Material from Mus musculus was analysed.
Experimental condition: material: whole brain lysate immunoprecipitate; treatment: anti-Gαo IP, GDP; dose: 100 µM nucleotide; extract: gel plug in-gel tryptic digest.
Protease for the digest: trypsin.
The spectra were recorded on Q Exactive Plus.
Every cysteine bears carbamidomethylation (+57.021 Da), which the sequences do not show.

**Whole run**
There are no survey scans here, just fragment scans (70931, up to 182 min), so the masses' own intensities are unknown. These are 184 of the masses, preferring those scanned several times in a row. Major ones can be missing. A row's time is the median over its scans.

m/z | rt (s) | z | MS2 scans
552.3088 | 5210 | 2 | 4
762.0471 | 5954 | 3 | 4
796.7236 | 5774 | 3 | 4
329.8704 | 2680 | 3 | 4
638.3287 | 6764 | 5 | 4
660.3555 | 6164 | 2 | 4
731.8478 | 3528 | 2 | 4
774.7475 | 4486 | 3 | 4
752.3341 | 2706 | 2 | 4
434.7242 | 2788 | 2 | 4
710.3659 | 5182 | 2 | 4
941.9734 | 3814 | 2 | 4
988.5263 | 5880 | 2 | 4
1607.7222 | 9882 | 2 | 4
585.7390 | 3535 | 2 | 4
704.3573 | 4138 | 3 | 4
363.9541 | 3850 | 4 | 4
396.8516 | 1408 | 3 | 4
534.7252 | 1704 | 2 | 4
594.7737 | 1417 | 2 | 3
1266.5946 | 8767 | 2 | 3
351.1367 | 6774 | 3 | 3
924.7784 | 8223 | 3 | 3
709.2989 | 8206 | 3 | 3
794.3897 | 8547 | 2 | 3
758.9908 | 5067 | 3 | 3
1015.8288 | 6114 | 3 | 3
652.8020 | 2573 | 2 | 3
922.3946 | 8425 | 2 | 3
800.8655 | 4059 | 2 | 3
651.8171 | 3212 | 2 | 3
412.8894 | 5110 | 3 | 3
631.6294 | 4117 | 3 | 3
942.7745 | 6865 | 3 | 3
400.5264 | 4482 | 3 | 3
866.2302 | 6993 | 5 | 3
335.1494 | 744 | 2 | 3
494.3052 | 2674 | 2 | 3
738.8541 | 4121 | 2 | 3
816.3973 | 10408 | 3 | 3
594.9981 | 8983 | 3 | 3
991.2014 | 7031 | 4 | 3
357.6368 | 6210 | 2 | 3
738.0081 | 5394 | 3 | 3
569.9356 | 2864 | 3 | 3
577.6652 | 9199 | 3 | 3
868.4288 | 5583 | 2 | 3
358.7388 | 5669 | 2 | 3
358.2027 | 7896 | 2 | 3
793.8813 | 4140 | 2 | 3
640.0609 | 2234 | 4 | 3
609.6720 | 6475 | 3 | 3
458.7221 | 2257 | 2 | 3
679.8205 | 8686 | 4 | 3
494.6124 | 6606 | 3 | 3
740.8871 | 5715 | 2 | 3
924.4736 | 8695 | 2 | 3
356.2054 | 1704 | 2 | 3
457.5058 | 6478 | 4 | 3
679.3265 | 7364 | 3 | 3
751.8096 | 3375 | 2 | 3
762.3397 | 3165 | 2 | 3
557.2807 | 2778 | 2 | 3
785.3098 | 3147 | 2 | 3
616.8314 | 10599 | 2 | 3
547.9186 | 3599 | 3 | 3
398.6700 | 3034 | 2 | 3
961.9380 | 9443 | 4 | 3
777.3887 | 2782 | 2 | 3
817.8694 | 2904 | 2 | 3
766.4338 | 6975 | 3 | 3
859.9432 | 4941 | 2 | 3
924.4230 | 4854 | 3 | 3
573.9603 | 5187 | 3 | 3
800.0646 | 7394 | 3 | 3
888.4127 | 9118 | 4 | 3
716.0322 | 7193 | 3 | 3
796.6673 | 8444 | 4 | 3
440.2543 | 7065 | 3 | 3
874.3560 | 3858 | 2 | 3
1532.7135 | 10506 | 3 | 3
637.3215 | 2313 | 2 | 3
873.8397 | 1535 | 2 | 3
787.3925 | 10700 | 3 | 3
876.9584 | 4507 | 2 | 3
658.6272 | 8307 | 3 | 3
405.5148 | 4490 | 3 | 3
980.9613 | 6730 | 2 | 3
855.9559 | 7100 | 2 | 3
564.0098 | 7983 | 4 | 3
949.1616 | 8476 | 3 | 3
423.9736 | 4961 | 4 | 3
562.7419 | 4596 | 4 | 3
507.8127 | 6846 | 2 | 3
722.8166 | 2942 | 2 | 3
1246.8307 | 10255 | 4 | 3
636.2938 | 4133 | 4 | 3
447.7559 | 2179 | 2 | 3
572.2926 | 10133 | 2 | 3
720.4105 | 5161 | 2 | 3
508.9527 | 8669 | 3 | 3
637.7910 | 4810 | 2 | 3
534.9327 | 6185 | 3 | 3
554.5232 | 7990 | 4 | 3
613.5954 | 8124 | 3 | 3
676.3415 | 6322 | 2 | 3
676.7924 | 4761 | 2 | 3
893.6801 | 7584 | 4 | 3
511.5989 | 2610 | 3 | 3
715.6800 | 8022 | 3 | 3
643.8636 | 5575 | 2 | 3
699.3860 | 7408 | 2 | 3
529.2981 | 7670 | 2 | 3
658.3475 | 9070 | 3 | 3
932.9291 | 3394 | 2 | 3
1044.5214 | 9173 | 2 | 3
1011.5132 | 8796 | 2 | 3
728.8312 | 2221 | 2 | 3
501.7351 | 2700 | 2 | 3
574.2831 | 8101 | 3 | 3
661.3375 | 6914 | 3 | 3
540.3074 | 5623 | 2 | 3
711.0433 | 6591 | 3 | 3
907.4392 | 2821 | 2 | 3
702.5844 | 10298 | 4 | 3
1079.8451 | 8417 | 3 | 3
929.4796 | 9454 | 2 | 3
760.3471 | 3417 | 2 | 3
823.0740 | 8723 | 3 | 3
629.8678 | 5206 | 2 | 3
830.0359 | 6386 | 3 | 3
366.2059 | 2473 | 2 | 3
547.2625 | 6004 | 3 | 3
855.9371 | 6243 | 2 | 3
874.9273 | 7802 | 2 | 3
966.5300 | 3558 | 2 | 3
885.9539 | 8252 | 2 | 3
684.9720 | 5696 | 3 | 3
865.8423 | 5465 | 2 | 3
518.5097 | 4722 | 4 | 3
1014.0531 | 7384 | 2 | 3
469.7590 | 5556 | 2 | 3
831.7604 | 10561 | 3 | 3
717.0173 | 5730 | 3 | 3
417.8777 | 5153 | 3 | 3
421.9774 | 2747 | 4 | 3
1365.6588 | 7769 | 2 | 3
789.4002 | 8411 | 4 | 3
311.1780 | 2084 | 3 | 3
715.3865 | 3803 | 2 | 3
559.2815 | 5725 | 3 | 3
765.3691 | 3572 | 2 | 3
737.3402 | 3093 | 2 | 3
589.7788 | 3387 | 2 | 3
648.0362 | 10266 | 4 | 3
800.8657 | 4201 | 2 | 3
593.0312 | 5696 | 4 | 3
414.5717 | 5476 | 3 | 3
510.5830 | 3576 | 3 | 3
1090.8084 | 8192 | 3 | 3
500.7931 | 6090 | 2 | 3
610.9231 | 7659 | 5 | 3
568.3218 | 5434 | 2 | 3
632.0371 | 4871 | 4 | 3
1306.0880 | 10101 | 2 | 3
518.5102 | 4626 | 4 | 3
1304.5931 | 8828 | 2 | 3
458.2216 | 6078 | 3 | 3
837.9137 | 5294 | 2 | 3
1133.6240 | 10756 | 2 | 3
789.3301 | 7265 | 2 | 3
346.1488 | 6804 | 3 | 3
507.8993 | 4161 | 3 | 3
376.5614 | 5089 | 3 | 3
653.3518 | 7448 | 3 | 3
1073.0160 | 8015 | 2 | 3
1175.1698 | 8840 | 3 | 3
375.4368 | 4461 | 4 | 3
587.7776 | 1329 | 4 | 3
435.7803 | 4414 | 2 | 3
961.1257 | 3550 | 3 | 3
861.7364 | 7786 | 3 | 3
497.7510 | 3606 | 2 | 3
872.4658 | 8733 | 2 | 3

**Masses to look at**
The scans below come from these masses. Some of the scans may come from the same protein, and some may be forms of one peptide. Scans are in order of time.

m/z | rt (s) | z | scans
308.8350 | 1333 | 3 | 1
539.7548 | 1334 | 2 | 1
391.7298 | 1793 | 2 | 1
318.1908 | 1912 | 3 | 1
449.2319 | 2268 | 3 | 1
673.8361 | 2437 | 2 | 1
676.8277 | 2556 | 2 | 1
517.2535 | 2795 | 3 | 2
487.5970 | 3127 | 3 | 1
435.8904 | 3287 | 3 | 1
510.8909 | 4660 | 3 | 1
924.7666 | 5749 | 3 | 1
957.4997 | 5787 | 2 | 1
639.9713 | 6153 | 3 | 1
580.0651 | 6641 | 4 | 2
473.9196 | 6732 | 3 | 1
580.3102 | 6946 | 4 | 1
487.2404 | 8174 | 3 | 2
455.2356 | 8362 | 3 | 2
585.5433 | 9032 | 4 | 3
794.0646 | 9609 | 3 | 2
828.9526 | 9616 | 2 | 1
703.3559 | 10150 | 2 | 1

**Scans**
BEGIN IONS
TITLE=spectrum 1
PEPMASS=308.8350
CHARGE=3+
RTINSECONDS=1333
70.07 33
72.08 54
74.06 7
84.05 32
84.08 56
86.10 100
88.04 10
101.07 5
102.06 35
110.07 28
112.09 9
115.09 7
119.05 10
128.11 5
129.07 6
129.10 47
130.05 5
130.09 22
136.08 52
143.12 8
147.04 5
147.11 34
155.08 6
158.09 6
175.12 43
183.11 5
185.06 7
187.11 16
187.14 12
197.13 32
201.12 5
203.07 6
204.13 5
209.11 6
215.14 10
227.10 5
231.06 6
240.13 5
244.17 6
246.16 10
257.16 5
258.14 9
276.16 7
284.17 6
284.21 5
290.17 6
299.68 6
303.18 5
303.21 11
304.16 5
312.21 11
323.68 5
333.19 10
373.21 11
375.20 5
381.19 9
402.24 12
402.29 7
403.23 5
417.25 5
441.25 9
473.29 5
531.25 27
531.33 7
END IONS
Candidate sequences: unknown

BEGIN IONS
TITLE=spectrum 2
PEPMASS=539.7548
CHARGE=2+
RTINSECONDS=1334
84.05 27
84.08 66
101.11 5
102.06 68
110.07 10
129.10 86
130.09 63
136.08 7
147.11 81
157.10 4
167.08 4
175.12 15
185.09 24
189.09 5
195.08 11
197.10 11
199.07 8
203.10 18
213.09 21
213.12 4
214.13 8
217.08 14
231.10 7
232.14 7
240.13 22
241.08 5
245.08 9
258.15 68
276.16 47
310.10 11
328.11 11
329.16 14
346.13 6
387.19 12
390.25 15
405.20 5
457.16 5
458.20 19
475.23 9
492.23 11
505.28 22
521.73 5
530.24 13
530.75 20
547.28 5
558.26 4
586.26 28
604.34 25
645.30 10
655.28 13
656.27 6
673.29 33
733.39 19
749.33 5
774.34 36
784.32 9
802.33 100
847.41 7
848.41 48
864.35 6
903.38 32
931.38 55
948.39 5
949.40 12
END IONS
Candidate sequences: {"(ac)-STDEVDSKR": "80%"}
Protein: Spectrin beta chain, non-erythrocytic 1 (Sptbn1, Q62261), if the peptide is right
Marked peaks: [(84.05, "imm. E-H2O"), (84.08, "imm. K-NH3"), (101.11, "imm. K"), (102.06, "a1"), (175.12, "y1"), (203.10, "a2"), (213.09, "b2-H2O"), (231.10, "b2"), (328.11, "b3-H2O"), (346.13, "b3"), (390.25, "y3"), (457.16, "b4-H2O"), (475.23, "y8 2+"), (505.28, "y4"), (530.75, "prec-H2O 2+"), (604.34, "y5"), (733.39, "y6"), (848.41, "y7")]

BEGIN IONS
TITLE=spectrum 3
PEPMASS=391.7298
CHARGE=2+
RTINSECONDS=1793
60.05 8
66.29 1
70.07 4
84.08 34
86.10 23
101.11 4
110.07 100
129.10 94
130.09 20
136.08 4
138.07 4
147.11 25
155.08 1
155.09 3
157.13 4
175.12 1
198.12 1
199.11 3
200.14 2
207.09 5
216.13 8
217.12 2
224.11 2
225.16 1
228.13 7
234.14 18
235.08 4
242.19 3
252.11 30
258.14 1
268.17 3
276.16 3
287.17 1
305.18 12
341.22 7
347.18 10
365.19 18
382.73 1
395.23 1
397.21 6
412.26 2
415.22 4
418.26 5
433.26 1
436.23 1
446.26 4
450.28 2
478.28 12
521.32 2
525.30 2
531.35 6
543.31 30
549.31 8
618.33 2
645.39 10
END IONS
Candidate sequences: {"HNLLASK": "99%"}
Protein: Spectrin beta chain, non-erythrocytic 1 (Sptbn1, Q62261)
Marked peaks: [(60.05, "imm. S"), (84.08, "imm. K-NH3"), (86.10, "imm. L/I"), (101.11, "imm. K"), (110.07, "imm. H"), (129.10, "y1-H2O"), (130.09, "y1-NH3"), (147.11, "y1"), (200.14, "internal NL-CO"), (216.13, "y2-H2O"), (217.12, "y2-NH3"), (224.11, "a2"), (228.13, "internal NL"), (234.14, "y2"), (235.08, "b2-NH3"), (252.11, "b2"), (287.17, "y3-H2O"), (305.18, "y3"), (341.22, "internal NLL"), (347.18, "b3-H2O"), (365.19, "b3"), (382.73, "prec-H2O 2+"), (412.26, "internal NLLA"), (418.26, "y4"), (450.28, "a4"), (478.28, "b4"), (521.32, "a5"), (531.35, "y5"), (549.31, "b5"), (645.39, "y6")]

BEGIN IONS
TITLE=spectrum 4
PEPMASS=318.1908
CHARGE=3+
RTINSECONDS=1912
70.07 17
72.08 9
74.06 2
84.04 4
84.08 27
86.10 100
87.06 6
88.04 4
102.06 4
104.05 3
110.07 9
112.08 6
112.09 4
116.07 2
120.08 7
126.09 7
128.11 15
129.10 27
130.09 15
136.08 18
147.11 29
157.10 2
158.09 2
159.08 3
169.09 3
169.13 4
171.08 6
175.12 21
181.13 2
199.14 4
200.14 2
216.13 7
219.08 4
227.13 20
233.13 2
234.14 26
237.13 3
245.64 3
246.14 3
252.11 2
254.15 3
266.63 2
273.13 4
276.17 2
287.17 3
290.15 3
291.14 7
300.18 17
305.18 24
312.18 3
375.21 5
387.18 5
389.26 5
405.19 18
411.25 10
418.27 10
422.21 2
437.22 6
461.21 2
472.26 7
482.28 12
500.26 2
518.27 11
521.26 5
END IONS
Relative to scan 3, this peptide measures about 170.11 Da heavier. Recurring here: scan 3's y1, y2, y3 and y4. Shifted by that mass: scan 3's b2 to 422.21 (b3 here).
Candidate sequences: {"(ac)-KHNLLASK": "75%", "K(ac)HNLLASK": "10%"}
Protein: Spectrin beta chain, non-erythrocytic 1 (Sptbn1, Q62261)
Marked peaks for the leading candidate: [(74.06, "y1 2+"), (84.08, "imm. K-NH3"), (86.10, "imm. L/I"), (87.06, "imm. N"), (110.07, "imm. H"), (129.10, "y1-H2O"), (130.09, "y1-NH3"), (147.11, "y1"), (159.08, "internal AS"), (216.13, "y2-H2O"), (234.14, "y2"), (252.11, "internal HN"), (287.17, "y3-H2O"), (291.14, "b2-NH3"), (305.18, "y3"), (405.19, "b3-NH3"), (418.27, "y4"), (422.21, "b3"), (518.27, "b4-NH3")]

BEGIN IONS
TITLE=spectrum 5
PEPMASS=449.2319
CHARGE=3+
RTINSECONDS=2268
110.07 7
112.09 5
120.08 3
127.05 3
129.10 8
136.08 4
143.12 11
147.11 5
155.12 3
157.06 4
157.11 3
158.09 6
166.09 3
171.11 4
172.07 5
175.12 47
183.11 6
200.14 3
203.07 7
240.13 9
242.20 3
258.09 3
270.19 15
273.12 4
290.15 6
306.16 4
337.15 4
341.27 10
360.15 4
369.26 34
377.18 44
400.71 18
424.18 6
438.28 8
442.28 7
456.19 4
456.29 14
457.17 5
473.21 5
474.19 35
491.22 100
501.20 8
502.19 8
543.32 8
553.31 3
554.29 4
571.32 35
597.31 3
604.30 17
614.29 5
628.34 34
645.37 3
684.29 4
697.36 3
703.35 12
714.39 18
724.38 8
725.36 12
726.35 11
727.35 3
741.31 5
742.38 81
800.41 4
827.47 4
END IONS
Candidate sequences: {"RLVSDGNINSDR": "99%"}
Protein: Spectrin beta chain, non-erythrocytic 1 (Sptbn1, Q62261)
Marked peaks: [(112.09, "imm. R-NH3"), (157.11, "y1-H2O"), (158.09, "y1-NH3"), (172.07, "internal GN"), (175.12, "y1"), (203.07, "internal SD"), (242.20, "a2"), (270.19, "b2"), (273.12, "y2-NH3"), (290.15, "y2"), (306.16, "b6-NH3 2+"), (341.27, "a3"), (360.15, "y3-NH3"), (369.26, "b3"), (377.18, "y3"), (438.28, "b4-H2O"), (456.29, "b4"), (473.21, "y4-H2O"), (474.19, "y4-NH3"), (491.22, "y4"), (543.32, "a5"), (553.31, "b5-H2O"), (554.29, "b5-NH3"), (571.32, "b5"), (604.30, "y5"), (628.34, "b6"), (714.39, "a7"), (724.38, "b7-H2O"), (725.36, "b7-NH3"), (742.38, "b7")]

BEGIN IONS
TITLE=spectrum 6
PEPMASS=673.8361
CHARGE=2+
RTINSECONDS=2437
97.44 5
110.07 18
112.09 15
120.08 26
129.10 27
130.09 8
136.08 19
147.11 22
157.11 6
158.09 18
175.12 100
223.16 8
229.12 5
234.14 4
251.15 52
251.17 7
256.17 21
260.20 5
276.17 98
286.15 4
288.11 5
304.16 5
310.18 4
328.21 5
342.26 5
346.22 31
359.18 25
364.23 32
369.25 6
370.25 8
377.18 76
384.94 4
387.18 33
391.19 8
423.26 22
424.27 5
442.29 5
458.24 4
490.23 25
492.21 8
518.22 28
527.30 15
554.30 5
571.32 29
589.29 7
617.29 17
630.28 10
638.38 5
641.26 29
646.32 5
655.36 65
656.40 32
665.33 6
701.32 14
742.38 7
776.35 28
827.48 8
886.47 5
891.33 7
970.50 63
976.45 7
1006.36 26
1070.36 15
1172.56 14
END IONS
Relative to scan 5, this peptide measures about 0.98 Da heavier. The peaks in common include scan 5's b5, b7, y1 and y3. Moved by the same mass: that scan's y4 to 492.21.
Candidate sequences: {"RLVSDGNIN(deam)SDR": "80%"}
Protein: Spectrin beta chain, non-erythrocytic 1 (Sptbn1, Q62261), if the peptide is right
Marked peaks: [(112.09, "imm. R-NH3"), (157.11, "y1-H2O"), (158.09, "y1-NH3"), (175.12, "y1"), (377.18, "y3"), (492.21, "y4"), (554.30, "b5-NH3"), (571.32, "b5"), (665.33, "prec-NH3 2+"), (701.32, "y6-H2O"), (742.38, "b7"), (776.35, "y7"), (970.50, "b9"), (1172.56, "b11")]

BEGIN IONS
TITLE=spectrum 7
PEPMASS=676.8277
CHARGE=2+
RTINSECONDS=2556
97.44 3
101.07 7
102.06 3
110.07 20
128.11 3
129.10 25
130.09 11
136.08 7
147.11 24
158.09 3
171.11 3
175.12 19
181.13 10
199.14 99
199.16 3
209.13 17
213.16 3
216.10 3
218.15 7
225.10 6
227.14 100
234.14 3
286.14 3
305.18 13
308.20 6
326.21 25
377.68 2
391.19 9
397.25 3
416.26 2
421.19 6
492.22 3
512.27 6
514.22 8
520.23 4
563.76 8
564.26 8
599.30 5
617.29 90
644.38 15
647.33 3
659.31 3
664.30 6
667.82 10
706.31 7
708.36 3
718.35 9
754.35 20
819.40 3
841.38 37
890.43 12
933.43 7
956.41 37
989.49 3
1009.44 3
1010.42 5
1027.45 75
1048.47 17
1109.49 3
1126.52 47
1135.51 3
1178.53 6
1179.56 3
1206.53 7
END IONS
Candidate sequences: {"(ac)-ALVADSHPESER": "70%"}
Protein: Spectrin beta chain, non-erythrocytic 1 (Sptbn1, Q62261), if the peptide is right
Marked peaks: [(102.06, "imm. E"), (110.07, "imm. H"), (158.09, "y1-NH3"), (171.11, "internal VA"), (175.12, "y1"), (199.14, "a2"), (209.13, "b2-H2O"), (213.16, "internal LV"), (225.10, "internal SH"), (227.14, "b2"), (286.14, "internal VAD"), (308.20, "b3-H2O"), (326.21, "b3"), (377.68, "y6 2+"), (391.19, "y3"), (397.25, "b4"), (421.19, "y7 2+"), (512.27, "b5"), (514.22, "y9 2+"), (520.23, "y4"), (563.76, "y10 2+"), (564.26, "y10 2+ isotope"), (599.30, "b6"), (617.29, "y5"), (667.82, "prec-H2O 2+"), (718.35, "b7-H2O"), (754.35, "y6"), (841.38, "y7"), (956.41, "y8"), (1009.44, "y9-H2O"), (1010.42, "y9-NH3"), (1027.45, "y9"), (1109.49, "y10-NH3"), (1126.52, "y10"), (1178.53, "b11")]

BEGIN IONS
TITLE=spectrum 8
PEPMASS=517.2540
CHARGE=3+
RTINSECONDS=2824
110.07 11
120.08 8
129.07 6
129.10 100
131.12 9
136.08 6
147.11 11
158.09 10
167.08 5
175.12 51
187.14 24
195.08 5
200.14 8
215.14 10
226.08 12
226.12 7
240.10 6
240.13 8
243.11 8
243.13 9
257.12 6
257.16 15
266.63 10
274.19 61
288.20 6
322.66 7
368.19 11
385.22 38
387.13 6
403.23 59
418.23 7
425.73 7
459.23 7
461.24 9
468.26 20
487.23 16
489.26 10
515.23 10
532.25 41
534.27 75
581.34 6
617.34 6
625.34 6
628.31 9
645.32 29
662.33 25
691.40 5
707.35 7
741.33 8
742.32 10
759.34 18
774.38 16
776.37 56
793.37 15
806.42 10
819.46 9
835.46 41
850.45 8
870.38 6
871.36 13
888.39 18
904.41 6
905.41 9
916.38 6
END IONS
Candidate sequences: {"KQQM(ox)LENQMEVR": "99%"}
Protein: Spectrin beta chain, non-erythrocytic 1 (Sptbn1, Q62261)
Marked peaks: [(120.08, "b2-H2O 2+"), (158.09, "y1-NH3"), (175.12, "y1"), (215.14, "internal LE-CO"), (240.13, "b2-NH3"), (243.11, "internal NQ"), (243.13, "internal LE"), (257.12, "internal QQ"), (257.16, "b2"), (266.63, "b4 2+"), (274.19, "y2"), (322.66, "y5-H2O 2+"), (368.19, "b3-NH3"), (385.22, "b3"), (403.23, "y3"), (468.26, "b4-CH4SO"), (515.23, "b4-NH3"), (532.25, "b4"), (534.27, "y4"), (581.34, "b5-CH4SO"), (628.31, "b5-NH3"), (662.33, "y5"), (759.34, "y6-NH3"), (774.38, "b6"), (776.37, "y6"), (888.39, "y7-NH3"), (905.41, "y7")]

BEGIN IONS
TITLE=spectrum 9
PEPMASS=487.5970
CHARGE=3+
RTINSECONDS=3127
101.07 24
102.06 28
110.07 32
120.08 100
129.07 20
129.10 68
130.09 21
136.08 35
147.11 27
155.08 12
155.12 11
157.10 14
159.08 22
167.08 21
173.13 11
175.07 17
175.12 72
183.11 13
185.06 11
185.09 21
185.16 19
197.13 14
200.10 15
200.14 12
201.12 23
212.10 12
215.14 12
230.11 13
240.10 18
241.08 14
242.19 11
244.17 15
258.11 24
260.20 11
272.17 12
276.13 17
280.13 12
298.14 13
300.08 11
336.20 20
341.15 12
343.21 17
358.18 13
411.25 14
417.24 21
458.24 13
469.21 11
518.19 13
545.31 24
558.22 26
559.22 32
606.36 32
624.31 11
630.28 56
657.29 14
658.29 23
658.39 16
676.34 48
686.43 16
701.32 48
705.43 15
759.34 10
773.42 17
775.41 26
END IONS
Candidate sequences: unknown

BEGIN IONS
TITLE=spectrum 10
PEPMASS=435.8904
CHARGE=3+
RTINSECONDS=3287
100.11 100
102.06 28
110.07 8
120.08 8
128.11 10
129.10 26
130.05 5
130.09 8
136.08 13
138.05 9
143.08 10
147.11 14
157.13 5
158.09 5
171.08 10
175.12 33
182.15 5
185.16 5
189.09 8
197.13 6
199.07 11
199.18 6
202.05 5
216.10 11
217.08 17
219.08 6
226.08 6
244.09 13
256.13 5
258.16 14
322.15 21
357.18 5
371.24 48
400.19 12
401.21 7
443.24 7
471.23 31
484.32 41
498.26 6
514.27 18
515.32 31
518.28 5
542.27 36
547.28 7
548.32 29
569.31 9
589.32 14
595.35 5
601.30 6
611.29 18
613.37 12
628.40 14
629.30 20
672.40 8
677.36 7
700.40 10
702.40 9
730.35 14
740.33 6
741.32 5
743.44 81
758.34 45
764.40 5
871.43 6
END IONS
Candidate sequences: {"NREAASELLM(ox)R": "99%"}
Protein: Spectrin beta chain, non-erythrocytic 1 (Sptbn1, Q62261)
Marked peaks: [(102.06, "imm. E"), (158.09, "y1-NH3"), (175.12, "y1"), (258.16, "y2-CH4SO"), (322.15, "y2"), (371.24, "y3-CH4SO"), (400.19, "b3"), (443.24, "a4"), (471.23, "b4"), (484.32, "y4-CH4SO"), (514.27, "a5"), (542.27, "b5"), (548.32, "y4"), (601.30, "a6"), (611.29, "b6-H2O"), (613.37, "y5-CH4SO"), (629.30, "b6"), (677.36, "y5"), (700.40, "y6-CH4SO"), (730.35, "a7"), (740.33, "b7-H2O"), (741.32, "b7-NH3"), (758.34, "b7"), (764.40, "y6"), (871.43, "b8")]

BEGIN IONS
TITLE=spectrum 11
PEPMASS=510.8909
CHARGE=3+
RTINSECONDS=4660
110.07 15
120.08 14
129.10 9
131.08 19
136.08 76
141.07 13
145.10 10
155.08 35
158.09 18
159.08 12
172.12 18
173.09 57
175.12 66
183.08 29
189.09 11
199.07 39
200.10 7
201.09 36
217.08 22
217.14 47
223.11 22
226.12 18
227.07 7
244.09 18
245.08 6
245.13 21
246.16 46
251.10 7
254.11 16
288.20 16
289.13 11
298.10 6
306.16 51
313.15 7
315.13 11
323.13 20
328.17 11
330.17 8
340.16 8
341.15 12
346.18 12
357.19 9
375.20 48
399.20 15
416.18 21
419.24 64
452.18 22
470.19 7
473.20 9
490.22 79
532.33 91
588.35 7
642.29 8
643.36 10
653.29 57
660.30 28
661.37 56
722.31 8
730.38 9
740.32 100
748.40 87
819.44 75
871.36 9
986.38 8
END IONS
Candidate sequences: {"MLTAQDMSYDEAR": "99%"}
Protein: Spectrin beta chain, non-erythrocytic 1 (Sptbn1, Q62261)
Marked peaks: [(136.08, "imm. Y"), (158.09, "y1-NH3"), (175.12, "y1"), (217.14, "a2"), (245.13, "b2"), (246.16, "y2"), (315.13, "internal AQD"), (328.17, "b3-H2O"), (346.18, "b3"), (357.19, "y3-H2O"), (375.20, "y3"), (399.20, "b4-H2O"), (416.18, "internal TAQD"), (490.22, "y4"), (642.29, "b6-H2O"), (653.29, "y5"), (660.30, "b6"), (722.31, "y6-H2O"), (740.32, "y6"), (871.36, "y7"), (986.38, "y8")]
Apparently also in the isolation window: EAASELLMR (2+), giving b2 201.09, y2 306.16, y3 419.24, y4 532.33, y5 661.37, y6 748.40, y7 819.44

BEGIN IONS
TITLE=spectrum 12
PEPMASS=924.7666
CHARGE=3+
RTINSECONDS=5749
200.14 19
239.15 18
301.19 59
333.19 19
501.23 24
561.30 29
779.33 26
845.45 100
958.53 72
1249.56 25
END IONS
Candidate sequences: {"KQEDFMTTM(ox)DANEEKINAVVETGR": "70%", "KQEDFM(ox)TTMDANEEKINAVVETGR": "20%"}
Protein: Spectrin beta chain, non-erythrocytic 1 (Sptbn1, Q62261)
Marked peaks for the leading candidate: [(239.15, "b2-H2O"), (333.19, "y3"), (501.23, "b4"), (561.30, "y5"), (779.33, "b6"), (845.45, "y8"), (958.53, "y9"), (1249.56, "y22-H2O 2+")]

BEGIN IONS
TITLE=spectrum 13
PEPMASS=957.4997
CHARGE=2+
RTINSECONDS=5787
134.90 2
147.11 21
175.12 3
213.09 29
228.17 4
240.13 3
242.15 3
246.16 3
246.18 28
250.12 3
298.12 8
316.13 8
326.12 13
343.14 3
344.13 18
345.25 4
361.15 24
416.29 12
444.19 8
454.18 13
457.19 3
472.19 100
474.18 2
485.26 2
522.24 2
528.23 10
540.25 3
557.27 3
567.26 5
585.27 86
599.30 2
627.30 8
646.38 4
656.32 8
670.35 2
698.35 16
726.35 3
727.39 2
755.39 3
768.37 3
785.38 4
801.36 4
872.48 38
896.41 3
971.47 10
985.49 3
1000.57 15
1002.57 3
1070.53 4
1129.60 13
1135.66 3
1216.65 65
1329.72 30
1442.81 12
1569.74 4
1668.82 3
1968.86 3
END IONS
Candidate sequences: {"(+26)-EGMQLISEKPETEAVVK": "90%"}
Protein: Spectrin beta chain, non-erythrocytic 1 (Sptbn1, Q62261)
Marked peaks: [(147.11, "y1"), (213.09, "b2"), (228.17, "y2-H2O"), (242.15, "internal QL"), (246.18, "y2"), (316.13, "a3"), (326.12, "b3-H2O"), (344.13, "b3"), (345.25, "y3"), (416.29, "y4"), (444.19, "a4"), (454.18, "b4-H2O"), (457.19, "internal PETE"), (472.19, "b4"), (528.23, "internal PETEA"), (557.27, "a5"), (567.26, "b5-H2O"), (585.27, "b5"), (627.30, "internal PETEAV"), (646.38, "y6"), (698.35, "b6"), (785.38, "b7"), (872.48, "y8"), (896.41, "b8-H2O"), (1000.57, "y9"), (1129.60, "y10"), (1216.65, "y11"), (1329.72, "y12"), (1442.81, "y13"), (1569.74, "b14"), (1668.82, "b15")]

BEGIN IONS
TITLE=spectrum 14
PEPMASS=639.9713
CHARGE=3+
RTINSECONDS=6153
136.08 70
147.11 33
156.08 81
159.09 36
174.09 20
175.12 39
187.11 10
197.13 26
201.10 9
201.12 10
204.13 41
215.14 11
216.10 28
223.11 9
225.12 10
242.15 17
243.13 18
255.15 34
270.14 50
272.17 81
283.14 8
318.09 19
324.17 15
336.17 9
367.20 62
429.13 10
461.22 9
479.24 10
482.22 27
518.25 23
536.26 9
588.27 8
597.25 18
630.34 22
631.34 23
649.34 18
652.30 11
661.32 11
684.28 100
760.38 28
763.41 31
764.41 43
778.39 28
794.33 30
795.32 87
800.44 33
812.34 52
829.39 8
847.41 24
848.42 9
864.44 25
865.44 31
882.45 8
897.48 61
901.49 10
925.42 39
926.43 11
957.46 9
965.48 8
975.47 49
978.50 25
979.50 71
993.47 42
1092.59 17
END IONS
Candidate sequences: {"(ac)-WLHGLESQIQSDDYGK": "85%"}
Protein: Spectrin beta chain, non-erythrocytic 1 (Sptbn1, Q62261)
Marked peaks: [(136.08, "imm. Y"), (147.11, "y1"), (159.09, "imm. W"), (187.11, "y2-NH3"), (201.10, "a1"), (204.13, "y2"), (215.14, "internal LE-CO"), (216.10, "internal SQ"), (225.12, "internal LE-H2O"), (242.15, "internal QI"), (243.13, "internal LE"), (318.09, "internal SDD"), (324.17, "b2-H2O"), (367.20, "y3"), (461.22, "b3-H2O"), (479.24, "b3"), (482.22, "y4"), (518.25, "b4-H2O"), (536.26, "b4"), (597.25, "y5"), (631.34, "b5-H2O"), (649.34, "b5"), (661.32, "b11 2+"), (684.28, "y6"), (760.38, "b6-H2O"), (778.39, "b6"), (794.33, "y7-H2O"), (795.32, "y7-NH3"), (812.34, "y7"), (847.41, "b7-H2O"), (925.42, "y8"), (965.48, "a8"), (975.47, "b8-H2O"), (993.47, "b8")]

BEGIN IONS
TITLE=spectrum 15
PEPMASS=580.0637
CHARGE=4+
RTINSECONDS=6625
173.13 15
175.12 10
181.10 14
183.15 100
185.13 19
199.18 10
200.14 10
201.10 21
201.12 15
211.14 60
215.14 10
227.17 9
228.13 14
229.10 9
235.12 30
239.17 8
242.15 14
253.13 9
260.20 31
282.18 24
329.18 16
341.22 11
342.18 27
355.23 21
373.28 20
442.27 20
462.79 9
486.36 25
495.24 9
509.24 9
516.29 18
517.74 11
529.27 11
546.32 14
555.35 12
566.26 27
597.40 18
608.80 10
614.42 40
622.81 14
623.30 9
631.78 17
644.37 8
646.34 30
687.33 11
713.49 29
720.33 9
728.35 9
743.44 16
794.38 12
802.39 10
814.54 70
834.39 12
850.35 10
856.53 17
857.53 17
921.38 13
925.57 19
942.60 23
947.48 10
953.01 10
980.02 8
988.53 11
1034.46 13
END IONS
Candidate sequences: {"MPLATSTDHGHNLQTVQLLIK": "99%"}
Protein: Spectrin beta chain, non-erythrocytic 1 (Sptbn1, Q62261)
Marked peaks: [(201.10, "a2"), (229.10, "b2"), (260.20, "y2"), (282.18, "internal PLA"), (329.18, "internal QTV"), (341.22, "internal VQL"), (342.18, "b3"), (355.23, "internal QLL"), (373.28, "y3"), (442.27, "internal LQTV"), (462.79, "y8-H2O 2+"), (486.36, "y4"), (597.40, "y5-NH3"), (614.42, "y5"), (631.78, "b12 2+"), (713.49, "y6"), (814.54, "y7"), (925.57, "y8-NH3"), (942.60, "y8"), (953.01, "y17 2+"), (980.02, "y18-NH3 2+"), (988.53, "y18 2+")]

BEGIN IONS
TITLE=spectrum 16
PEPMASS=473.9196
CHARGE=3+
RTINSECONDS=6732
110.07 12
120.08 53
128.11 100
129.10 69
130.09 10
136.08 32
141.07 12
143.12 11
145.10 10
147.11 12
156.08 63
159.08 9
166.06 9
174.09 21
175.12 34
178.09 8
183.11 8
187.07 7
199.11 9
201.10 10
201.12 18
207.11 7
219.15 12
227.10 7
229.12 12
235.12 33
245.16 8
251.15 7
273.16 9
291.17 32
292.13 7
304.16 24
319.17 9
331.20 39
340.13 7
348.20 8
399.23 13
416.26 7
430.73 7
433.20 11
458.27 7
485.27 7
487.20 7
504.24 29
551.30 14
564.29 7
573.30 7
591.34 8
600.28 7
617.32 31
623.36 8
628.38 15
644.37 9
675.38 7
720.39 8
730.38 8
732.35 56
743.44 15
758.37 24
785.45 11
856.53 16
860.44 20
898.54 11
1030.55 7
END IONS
Candidate sequences: {"(ac)-LYAGLKDLAEER": "80%"}
Protein: Spectrin beta chain, non-erythrocytic 1 (Sptbn1, Q62261), if the peptide is right
Marked peaks: [(128.11, "a1"), (136.08, "imm. Y"), (175.12, "y1"), (291.17, "a2"), (292.13, "internal YAG"), (304.16, "y2"), (319.17, "b2"), (430.73, "y7 2+"), (433.20, "y3"), (485.27, "b9-H2O 2+"), (504.24, "y4"), (551.30, "y10 2+"), (617.32, "y5"), (732.35, "y6"), (860.44, "y7"), (1030.55, "y9")]

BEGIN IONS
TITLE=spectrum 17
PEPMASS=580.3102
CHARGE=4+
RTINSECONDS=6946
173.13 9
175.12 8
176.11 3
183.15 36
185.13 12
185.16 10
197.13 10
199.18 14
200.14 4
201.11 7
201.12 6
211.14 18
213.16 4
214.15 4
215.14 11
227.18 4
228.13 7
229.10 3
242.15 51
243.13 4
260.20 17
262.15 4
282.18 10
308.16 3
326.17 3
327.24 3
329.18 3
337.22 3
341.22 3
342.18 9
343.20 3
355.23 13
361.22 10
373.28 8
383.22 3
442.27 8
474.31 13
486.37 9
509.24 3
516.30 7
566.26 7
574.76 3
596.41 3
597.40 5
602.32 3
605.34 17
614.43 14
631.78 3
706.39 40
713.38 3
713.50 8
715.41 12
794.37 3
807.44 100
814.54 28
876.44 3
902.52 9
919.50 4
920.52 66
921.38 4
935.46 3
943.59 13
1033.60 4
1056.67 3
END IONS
Relative to scan 15, the neutral mass is about 0.99 Da heavier. Shared peaks include that scan's b3, b12 2+, y2, y3, y4, y5, y6 and y7. Moved by the same mass: scan 15's y8 to 943.59.
Candidate sequences: {"MPLATSTDHGHNLQ(deam)TVQLLIK": "98%"}
Protein: Spectrin beta chain, non-erythrocytic 1 (Sptbn1, Q62261)
Marked peaks: [(201.11, "a2"), (229.10, "b2"), (260.20, "y2"), (342.18, "b3"), (373.28, "y3"), (486.37, "y4"), (574.76, "b11 2+"), (597.40, "y5-NH3"), (602.32, "y16 3+"), (614.43, "y5"), (631.78, "b12 2+"), (713.50, "y6"), (794.37, "b15-H2O 2+"), (814.54, "y7"), (943.59, "y8"), (1056.67, "y9")]

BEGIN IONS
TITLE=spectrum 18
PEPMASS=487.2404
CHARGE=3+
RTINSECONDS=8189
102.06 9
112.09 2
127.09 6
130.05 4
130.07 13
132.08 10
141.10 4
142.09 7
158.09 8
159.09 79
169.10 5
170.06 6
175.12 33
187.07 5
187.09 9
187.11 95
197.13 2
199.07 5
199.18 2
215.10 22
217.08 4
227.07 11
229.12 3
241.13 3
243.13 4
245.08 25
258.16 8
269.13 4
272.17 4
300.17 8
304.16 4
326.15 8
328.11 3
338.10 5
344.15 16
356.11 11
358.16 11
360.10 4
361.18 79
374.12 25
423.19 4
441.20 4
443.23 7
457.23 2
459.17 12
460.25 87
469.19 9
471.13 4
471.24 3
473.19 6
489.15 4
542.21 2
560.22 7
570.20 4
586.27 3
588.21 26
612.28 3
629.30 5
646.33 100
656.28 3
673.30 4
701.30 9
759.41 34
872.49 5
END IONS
Candidate sequences: {"DVEDEILWVGER": "99%"}
Protein: Spectrin beta chain, non-erythrocytic 1 (Sptbn1, Q62261)
Marked peaks: [(102.06, "imm. E"), (112.09, "imm. R-NH3"), (158.09, "y1-NH3"), (159.09, "imm. W"), (175.12, "y1"), (187.07, "internal GE"), (187.11, "a2"), (215.10, "b2"), (217.08, "internal ED-CO"), (227.07, "internal ED-H2O"), (229.12, "internal VE"), (243.13, "internal EI"), (245.08, "internal ED"), (272.17, "internal LW-CO"), (300.17, "internal LW"), (304.16, "y2"), (356.11, "internal EDE-H2O"), (358.16, "internal DEI"), (361.18, "y3"), (374.12, "internal EDE"), (443.23, "y4-NH3"), (459.17, "b4"), (460.25, "y4"), (473.19, "internal VEDE"), (560.22, "a5"), (570.20, "b5-H2O"), (588.21, "b5"), (629.30, "y5-NH3"), (646.33, "y5"), (673.30, "a6"), (701.30, "b6"), (759.41, "y6"), (872.49, "y7")]

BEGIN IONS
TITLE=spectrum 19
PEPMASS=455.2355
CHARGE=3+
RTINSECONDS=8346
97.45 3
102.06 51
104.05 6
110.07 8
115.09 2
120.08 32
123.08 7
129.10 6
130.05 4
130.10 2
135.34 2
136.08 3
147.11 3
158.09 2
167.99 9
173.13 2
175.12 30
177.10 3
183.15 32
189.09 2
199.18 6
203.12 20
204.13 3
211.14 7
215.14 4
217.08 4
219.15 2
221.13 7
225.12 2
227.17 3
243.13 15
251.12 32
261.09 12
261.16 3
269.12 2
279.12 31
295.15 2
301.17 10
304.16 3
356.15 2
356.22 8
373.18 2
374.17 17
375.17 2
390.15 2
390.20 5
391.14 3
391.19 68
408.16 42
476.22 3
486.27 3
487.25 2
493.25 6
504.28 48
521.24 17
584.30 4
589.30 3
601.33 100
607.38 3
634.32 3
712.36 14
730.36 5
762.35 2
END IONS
Candidate sequences: {"FMELLEPLSER": "99%"}
Protein: Spectrin beta chain, non-erythrocytic 1 (Sptbn1, Q62261)
Marked peaks: [(102.06, "imm. E"), (104.05, "imm. M"), (120.08, "imm. F"), (158.09, "y1-NH3"), (175.12, "y1"), (183.15, "internal PL-CO"), (189.09, "internal SE-CO"), (199.18, "internal LL-CO"), (211.14, "internal PL"), (215.14, "internal EL-CO"), (217.08, "internal SE"), (225.12, "internal EL-H2O"), (227.17, "internal LL"), (243.13, "internal EL"), (251.12, "a2"), (261.09, "internal ME"), (279.12, "b2"), (301.17, "y5 2+"), (304.16, "y2"), (356.22, "internal ELL"), (373.18, "y3-H2O"), (374.17, "y3-NH3"), (390.15, "b3-H2O"), (391.19, "y3"), (408.16, "b3"), (486.27, "y4-H2O"), (487.25, "y4-NH3"), (493.25, "a4"), (504.28, "y4"), (521.24, "b4"), (584.30, "y5-NH3"), (601.33, "y5"), (634.32, "b5"), (712.36, "y6-H2O")]

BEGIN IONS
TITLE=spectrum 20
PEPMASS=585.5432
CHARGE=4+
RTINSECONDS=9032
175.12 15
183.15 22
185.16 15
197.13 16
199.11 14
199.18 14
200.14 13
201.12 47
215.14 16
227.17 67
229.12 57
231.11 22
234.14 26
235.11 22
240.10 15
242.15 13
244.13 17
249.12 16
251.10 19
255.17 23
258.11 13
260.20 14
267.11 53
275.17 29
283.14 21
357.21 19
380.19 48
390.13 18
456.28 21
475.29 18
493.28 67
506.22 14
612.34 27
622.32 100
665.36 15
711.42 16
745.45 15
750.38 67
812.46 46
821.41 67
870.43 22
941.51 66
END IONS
Candidate sequences: {"HQ(deam)ILEQAVEDYAETVHQLSK": "98%"}
Protein: Spectrin beta chain, non-erythrocytic 1 (Sptbn1, Q62261)
Marked peaks: [(199.18, "internal IL-CO"), (201.12, "internal TV"), (227.17, "internal IL"), (229.12, "internal VE"), (234.14, "y2"), (235.11, "internal YA"), (240.10, "internal EQ-H2O"), (242.15, "internal QL"), (258.11, "internal EQ"), (267.11, "b2"), (380.19, "b3"), (475.29, "y4"), (493.28, "b4"), (612.34, "y5"), (622.32, "b5"), (711.42, "y6"), (750.38, "b6"), (812.46, "y7"), (821.41, "b7"), (941.51, "y8")]

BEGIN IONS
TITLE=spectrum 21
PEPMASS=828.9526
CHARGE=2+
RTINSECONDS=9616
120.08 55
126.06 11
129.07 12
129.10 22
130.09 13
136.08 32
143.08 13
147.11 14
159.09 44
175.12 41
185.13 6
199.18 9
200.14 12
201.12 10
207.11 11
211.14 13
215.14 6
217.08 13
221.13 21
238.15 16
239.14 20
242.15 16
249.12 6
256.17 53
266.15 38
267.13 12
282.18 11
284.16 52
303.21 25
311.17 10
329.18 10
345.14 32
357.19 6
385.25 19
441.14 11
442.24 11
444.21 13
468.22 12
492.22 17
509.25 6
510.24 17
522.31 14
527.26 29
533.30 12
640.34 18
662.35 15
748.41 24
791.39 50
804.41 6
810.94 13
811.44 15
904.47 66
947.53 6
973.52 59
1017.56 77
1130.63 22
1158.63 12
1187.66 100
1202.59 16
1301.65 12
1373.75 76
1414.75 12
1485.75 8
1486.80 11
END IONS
Candidate sequences: {"(ac)-QLWGLLIEETEKR": "35%"}
Protein: Spectrin beta chain, non-erythrocytic 1 (Sptbn1, Q62261), if the peptide is right
Marked peaks: [(143.08, "a1"), (159.09, "imm. W"), (175.12, "y1"), (256.17, "a2"), (266.15, "b2-H2O"), (267.13, "b2-NH3"), (284.16, "b2"), (303.21, "y2"), (357.19, "internal LWG"), (442.24, "a3"), (509.25, "b4-H2O"), (510.24, "b4-NH3"), (527.26, "b4"), (533.30, "y4"), (640.34, "b5"), (662.35, "y5"), (791.39, "y6"), (904.47, "y7"), (1017.56, "y8"), (1130.63, "y9"), (1187.66, "y10"), (1373.75, "y11")]

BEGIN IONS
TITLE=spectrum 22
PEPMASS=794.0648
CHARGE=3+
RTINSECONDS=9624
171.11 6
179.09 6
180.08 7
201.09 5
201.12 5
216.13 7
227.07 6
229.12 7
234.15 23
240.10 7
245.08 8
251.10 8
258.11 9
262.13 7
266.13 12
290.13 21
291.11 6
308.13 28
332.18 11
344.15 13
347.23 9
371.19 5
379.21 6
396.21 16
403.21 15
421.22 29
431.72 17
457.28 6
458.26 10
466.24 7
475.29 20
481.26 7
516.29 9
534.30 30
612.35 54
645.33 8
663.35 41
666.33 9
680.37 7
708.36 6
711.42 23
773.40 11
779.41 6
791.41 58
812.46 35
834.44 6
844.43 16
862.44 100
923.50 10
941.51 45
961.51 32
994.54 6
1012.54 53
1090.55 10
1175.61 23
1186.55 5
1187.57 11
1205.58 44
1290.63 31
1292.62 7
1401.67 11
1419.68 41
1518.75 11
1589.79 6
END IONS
Relative to scan 20, the neutral mass is about 41.03 Da heavier. Recurring here: that scan's y2, y4, y5, y6, y7 and y8. Shifted by that mass: that scan's b2 to 308.13, b3 to 421.22, b4 to 534.30, b5 to 663.35, b6 to 791.41.
Candidate sequences: {"(ac)-HQILEQAVEDYAETVHQLSK": "90%"}
Protein: Spectrin beta chain, non-erythrocytic 1 (Sptbn1, Q62261)
Marked peaks: [(171.11, "internal AV"), (180.08, "b1"), (201.09, "internal AE"), (201.12, "internal TV"), (216.13, "y2-H2O"), (227.07, "internal ED-H2O"), (229.12, "internal VE"), (234.15, "y2"), (240.10, "internal EQ-H2O"), (245.08, "internal ED"), (258.11, "internal EQ"), (266.13, "internal HQ"), (290.13, "b2-H2O"), (291.11, "b2-NH3"), (308.13, "b2"), (332.18, "b5 2+"), (344.15, "internal VED"), (347.23, "y3"), (371.19, "internal LEQ"), (379.21, "internal HQL"), (396.21, "b6 2+"), (403.21, "b3-H2O"), (421.22, "b3"), (431.72, "b7 2+"), (457.28, "y4-H2O"), (458.26, "y4-NH3"), (466.24, "internal TVHQ"), (475.29, "y4"), (481.26, "b8 2+"), (516.29, "b4-H2O"), (534.30, "b4"), (612.35, "y5"), (645.33, "b5-H2O"), (663.35, "b5"), (711.42, "y6"), (773.40, "b6-H2O"), (791.41, "b6"), (812.46, "y7"), (834.44, "a7"), (844.43, "b7-H2O"), (862.44, "b7"), (923.50, "y8-H2O"), (941.51, "y8"), (961.51, "b8"), (994.54, "y9-H2O"), (1012.54, "y9"), (1090.55, "b9"), (1175.61, "y10"), (1187.57, "b10-H2O"), (1205.58, "b10"), (1290.63, "y11"), (1401.67, "y12-H2O"), (1419.68, "y12"), (1518.75, "y13"), (1589.79, "y14")]

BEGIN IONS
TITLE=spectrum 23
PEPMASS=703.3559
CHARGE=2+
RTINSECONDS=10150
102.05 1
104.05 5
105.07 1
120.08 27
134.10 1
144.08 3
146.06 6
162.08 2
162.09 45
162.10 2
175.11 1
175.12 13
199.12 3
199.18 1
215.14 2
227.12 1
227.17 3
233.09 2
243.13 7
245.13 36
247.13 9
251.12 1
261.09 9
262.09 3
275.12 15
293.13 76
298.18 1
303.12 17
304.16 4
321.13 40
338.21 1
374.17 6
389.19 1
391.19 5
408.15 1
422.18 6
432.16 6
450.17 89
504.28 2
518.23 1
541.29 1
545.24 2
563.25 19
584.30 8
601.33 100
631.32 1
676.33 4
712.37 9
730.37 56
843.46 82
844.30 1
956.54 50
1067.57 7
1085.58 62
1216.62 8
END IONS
Compared with scan 19, the neutral mass is about 42.01 Da heavier. The peaks in common include scan 19's y1, y2, y3, y4 and y5. Moved by the same mass: scan 19's b2 to 321.13, b3 to 450.17, b4 to 563.25, b5 to 676.33.
Candidate sequences: {"(ac)-FMELLEPLSER": "80%"}
Protein: Spectrin beta chain, non-erythrocytic 1 (Sptbn1, Q62261), if the peptide is right
Marked peaks: [(102.05, "imm. E"), (104.05, "imm. M"), (120.08, "imm. F"), (162.09, "a1"), (175.12, "y1"), (199.18, "internal LL-CO"), (215.14, "internal EL-CO"), (227.17, "internal LL"), (233.09, "internal ME-CO"), (243.13, "internal EL"), (261.09, "internal ME"), (293.13, "a2"), (298.18, "internal PLS"), (303.12, "b2-H2O"), (304.16, "y2"), (321.13, "b2"), (374.17, "internal MEL"), (391.19, "y3"), (422.18, "a3"), (432.16, "b3-H2O"), (450.17, "b3"), (504.28, "y4"), (545.24, "b4-H2O"), (563.25, "b4"), (584.30, "y5-NH3"), (601.33, "y5"), (676.33, "b5"), (712.37, "y6-H2O"), (730.37, "y6"), (843.46, "y7"), (956.54, "y8"), (1067.57, "y9-H2O"), (1085.58, "y9"), (1216.62, "y10")]

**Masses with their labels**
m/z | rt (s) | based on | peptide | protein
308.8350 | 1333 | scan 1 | not assigned | -
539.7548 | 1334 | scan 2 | (ac)-STDEVDSKR (uncertain) | Sptbn1, if the peptide is right
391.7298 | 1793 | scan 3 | HNLLASK | Sptbn1
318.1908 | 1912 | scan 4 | (ac)-KHNLLASK (site uncertain) | Sptbn1
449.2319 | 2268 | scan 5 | RLVSDGNINSDR | Sptbn1
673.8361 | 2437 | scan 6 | RLVSDGNIN(deam)SDR (uncertain) | Sptbn1, if the peptide is right
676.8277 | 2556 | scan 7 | (ac)-ALVADSHPESER (uncertain) | Sptbn1, if the peptide is right
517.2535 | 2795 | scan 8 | KQQM(ox)LENQMEVR | Sptbn1
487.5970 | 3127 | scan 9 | not assigned | -
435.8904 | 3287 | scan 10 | NREAASELLM(ox)R | Sptbn1
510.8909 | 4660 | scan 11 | MLTAQDMSYDEAR | Sptbn1
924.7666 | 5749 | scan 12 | KQEDFMTTM(ox)DANEEKINAVVETGR (site uncertain) | Sptbn1
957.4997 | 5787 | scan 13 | (+26)-EGMQLISEKPETEAVVK | Sptbn1
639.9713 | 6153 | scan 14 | (ac)-WLHGLESQIQSDDYGK | Sptbn1
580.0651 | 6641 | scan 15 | MPLATSTDHGHNLQTVQLLIK | Sptbn1
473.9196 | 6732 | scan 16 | (ac)-LYAGLKDLAEER (uncertain) | Sptbn1, if the peptide is right
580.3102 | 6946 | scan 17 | MPLATSTDHGHNLQ(deam)TVQLLIK | Sptbn1
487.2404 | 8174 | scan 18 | DVEDEILWVGER | Sptbn1
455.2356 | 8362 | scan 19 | FMELLEPLSER | Sptbn1
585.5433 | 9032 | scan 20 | HQ(deam)ILEQAVEDYAETVHQLSK | Sptbn1
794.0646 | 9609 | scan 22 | (ac)-HQILEQAVEDYAETVHQLSK | Sptbn1
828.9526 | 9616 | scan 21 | (ac)-QLWGLLIEETEKR (only a guess) | Sptbn1, if the peptide is right
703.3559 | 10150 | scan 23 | (ac)-FMELLEPLSER (uncertain) | Sptbn1, if the peptide is right

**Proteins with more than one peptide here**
- Scans 3, 4, 5, 8, 10, 11, 12, 13, 14, 15, 17, 18, 19, 20 and 22: 13 peptides of Spectrin beta chain, non-erythrocytic 1 (Sptbn1, Q62261). These scans cover residues 1210-1245, 1260-1270, 1295-1307, 1336-1352, 1395-1410, 1421-1432, 1467-1485, 1493-1525 and 1634-1653 of its 2363 residues. Scans 2, 6, 7, 16, 21 and 23 may belong here too.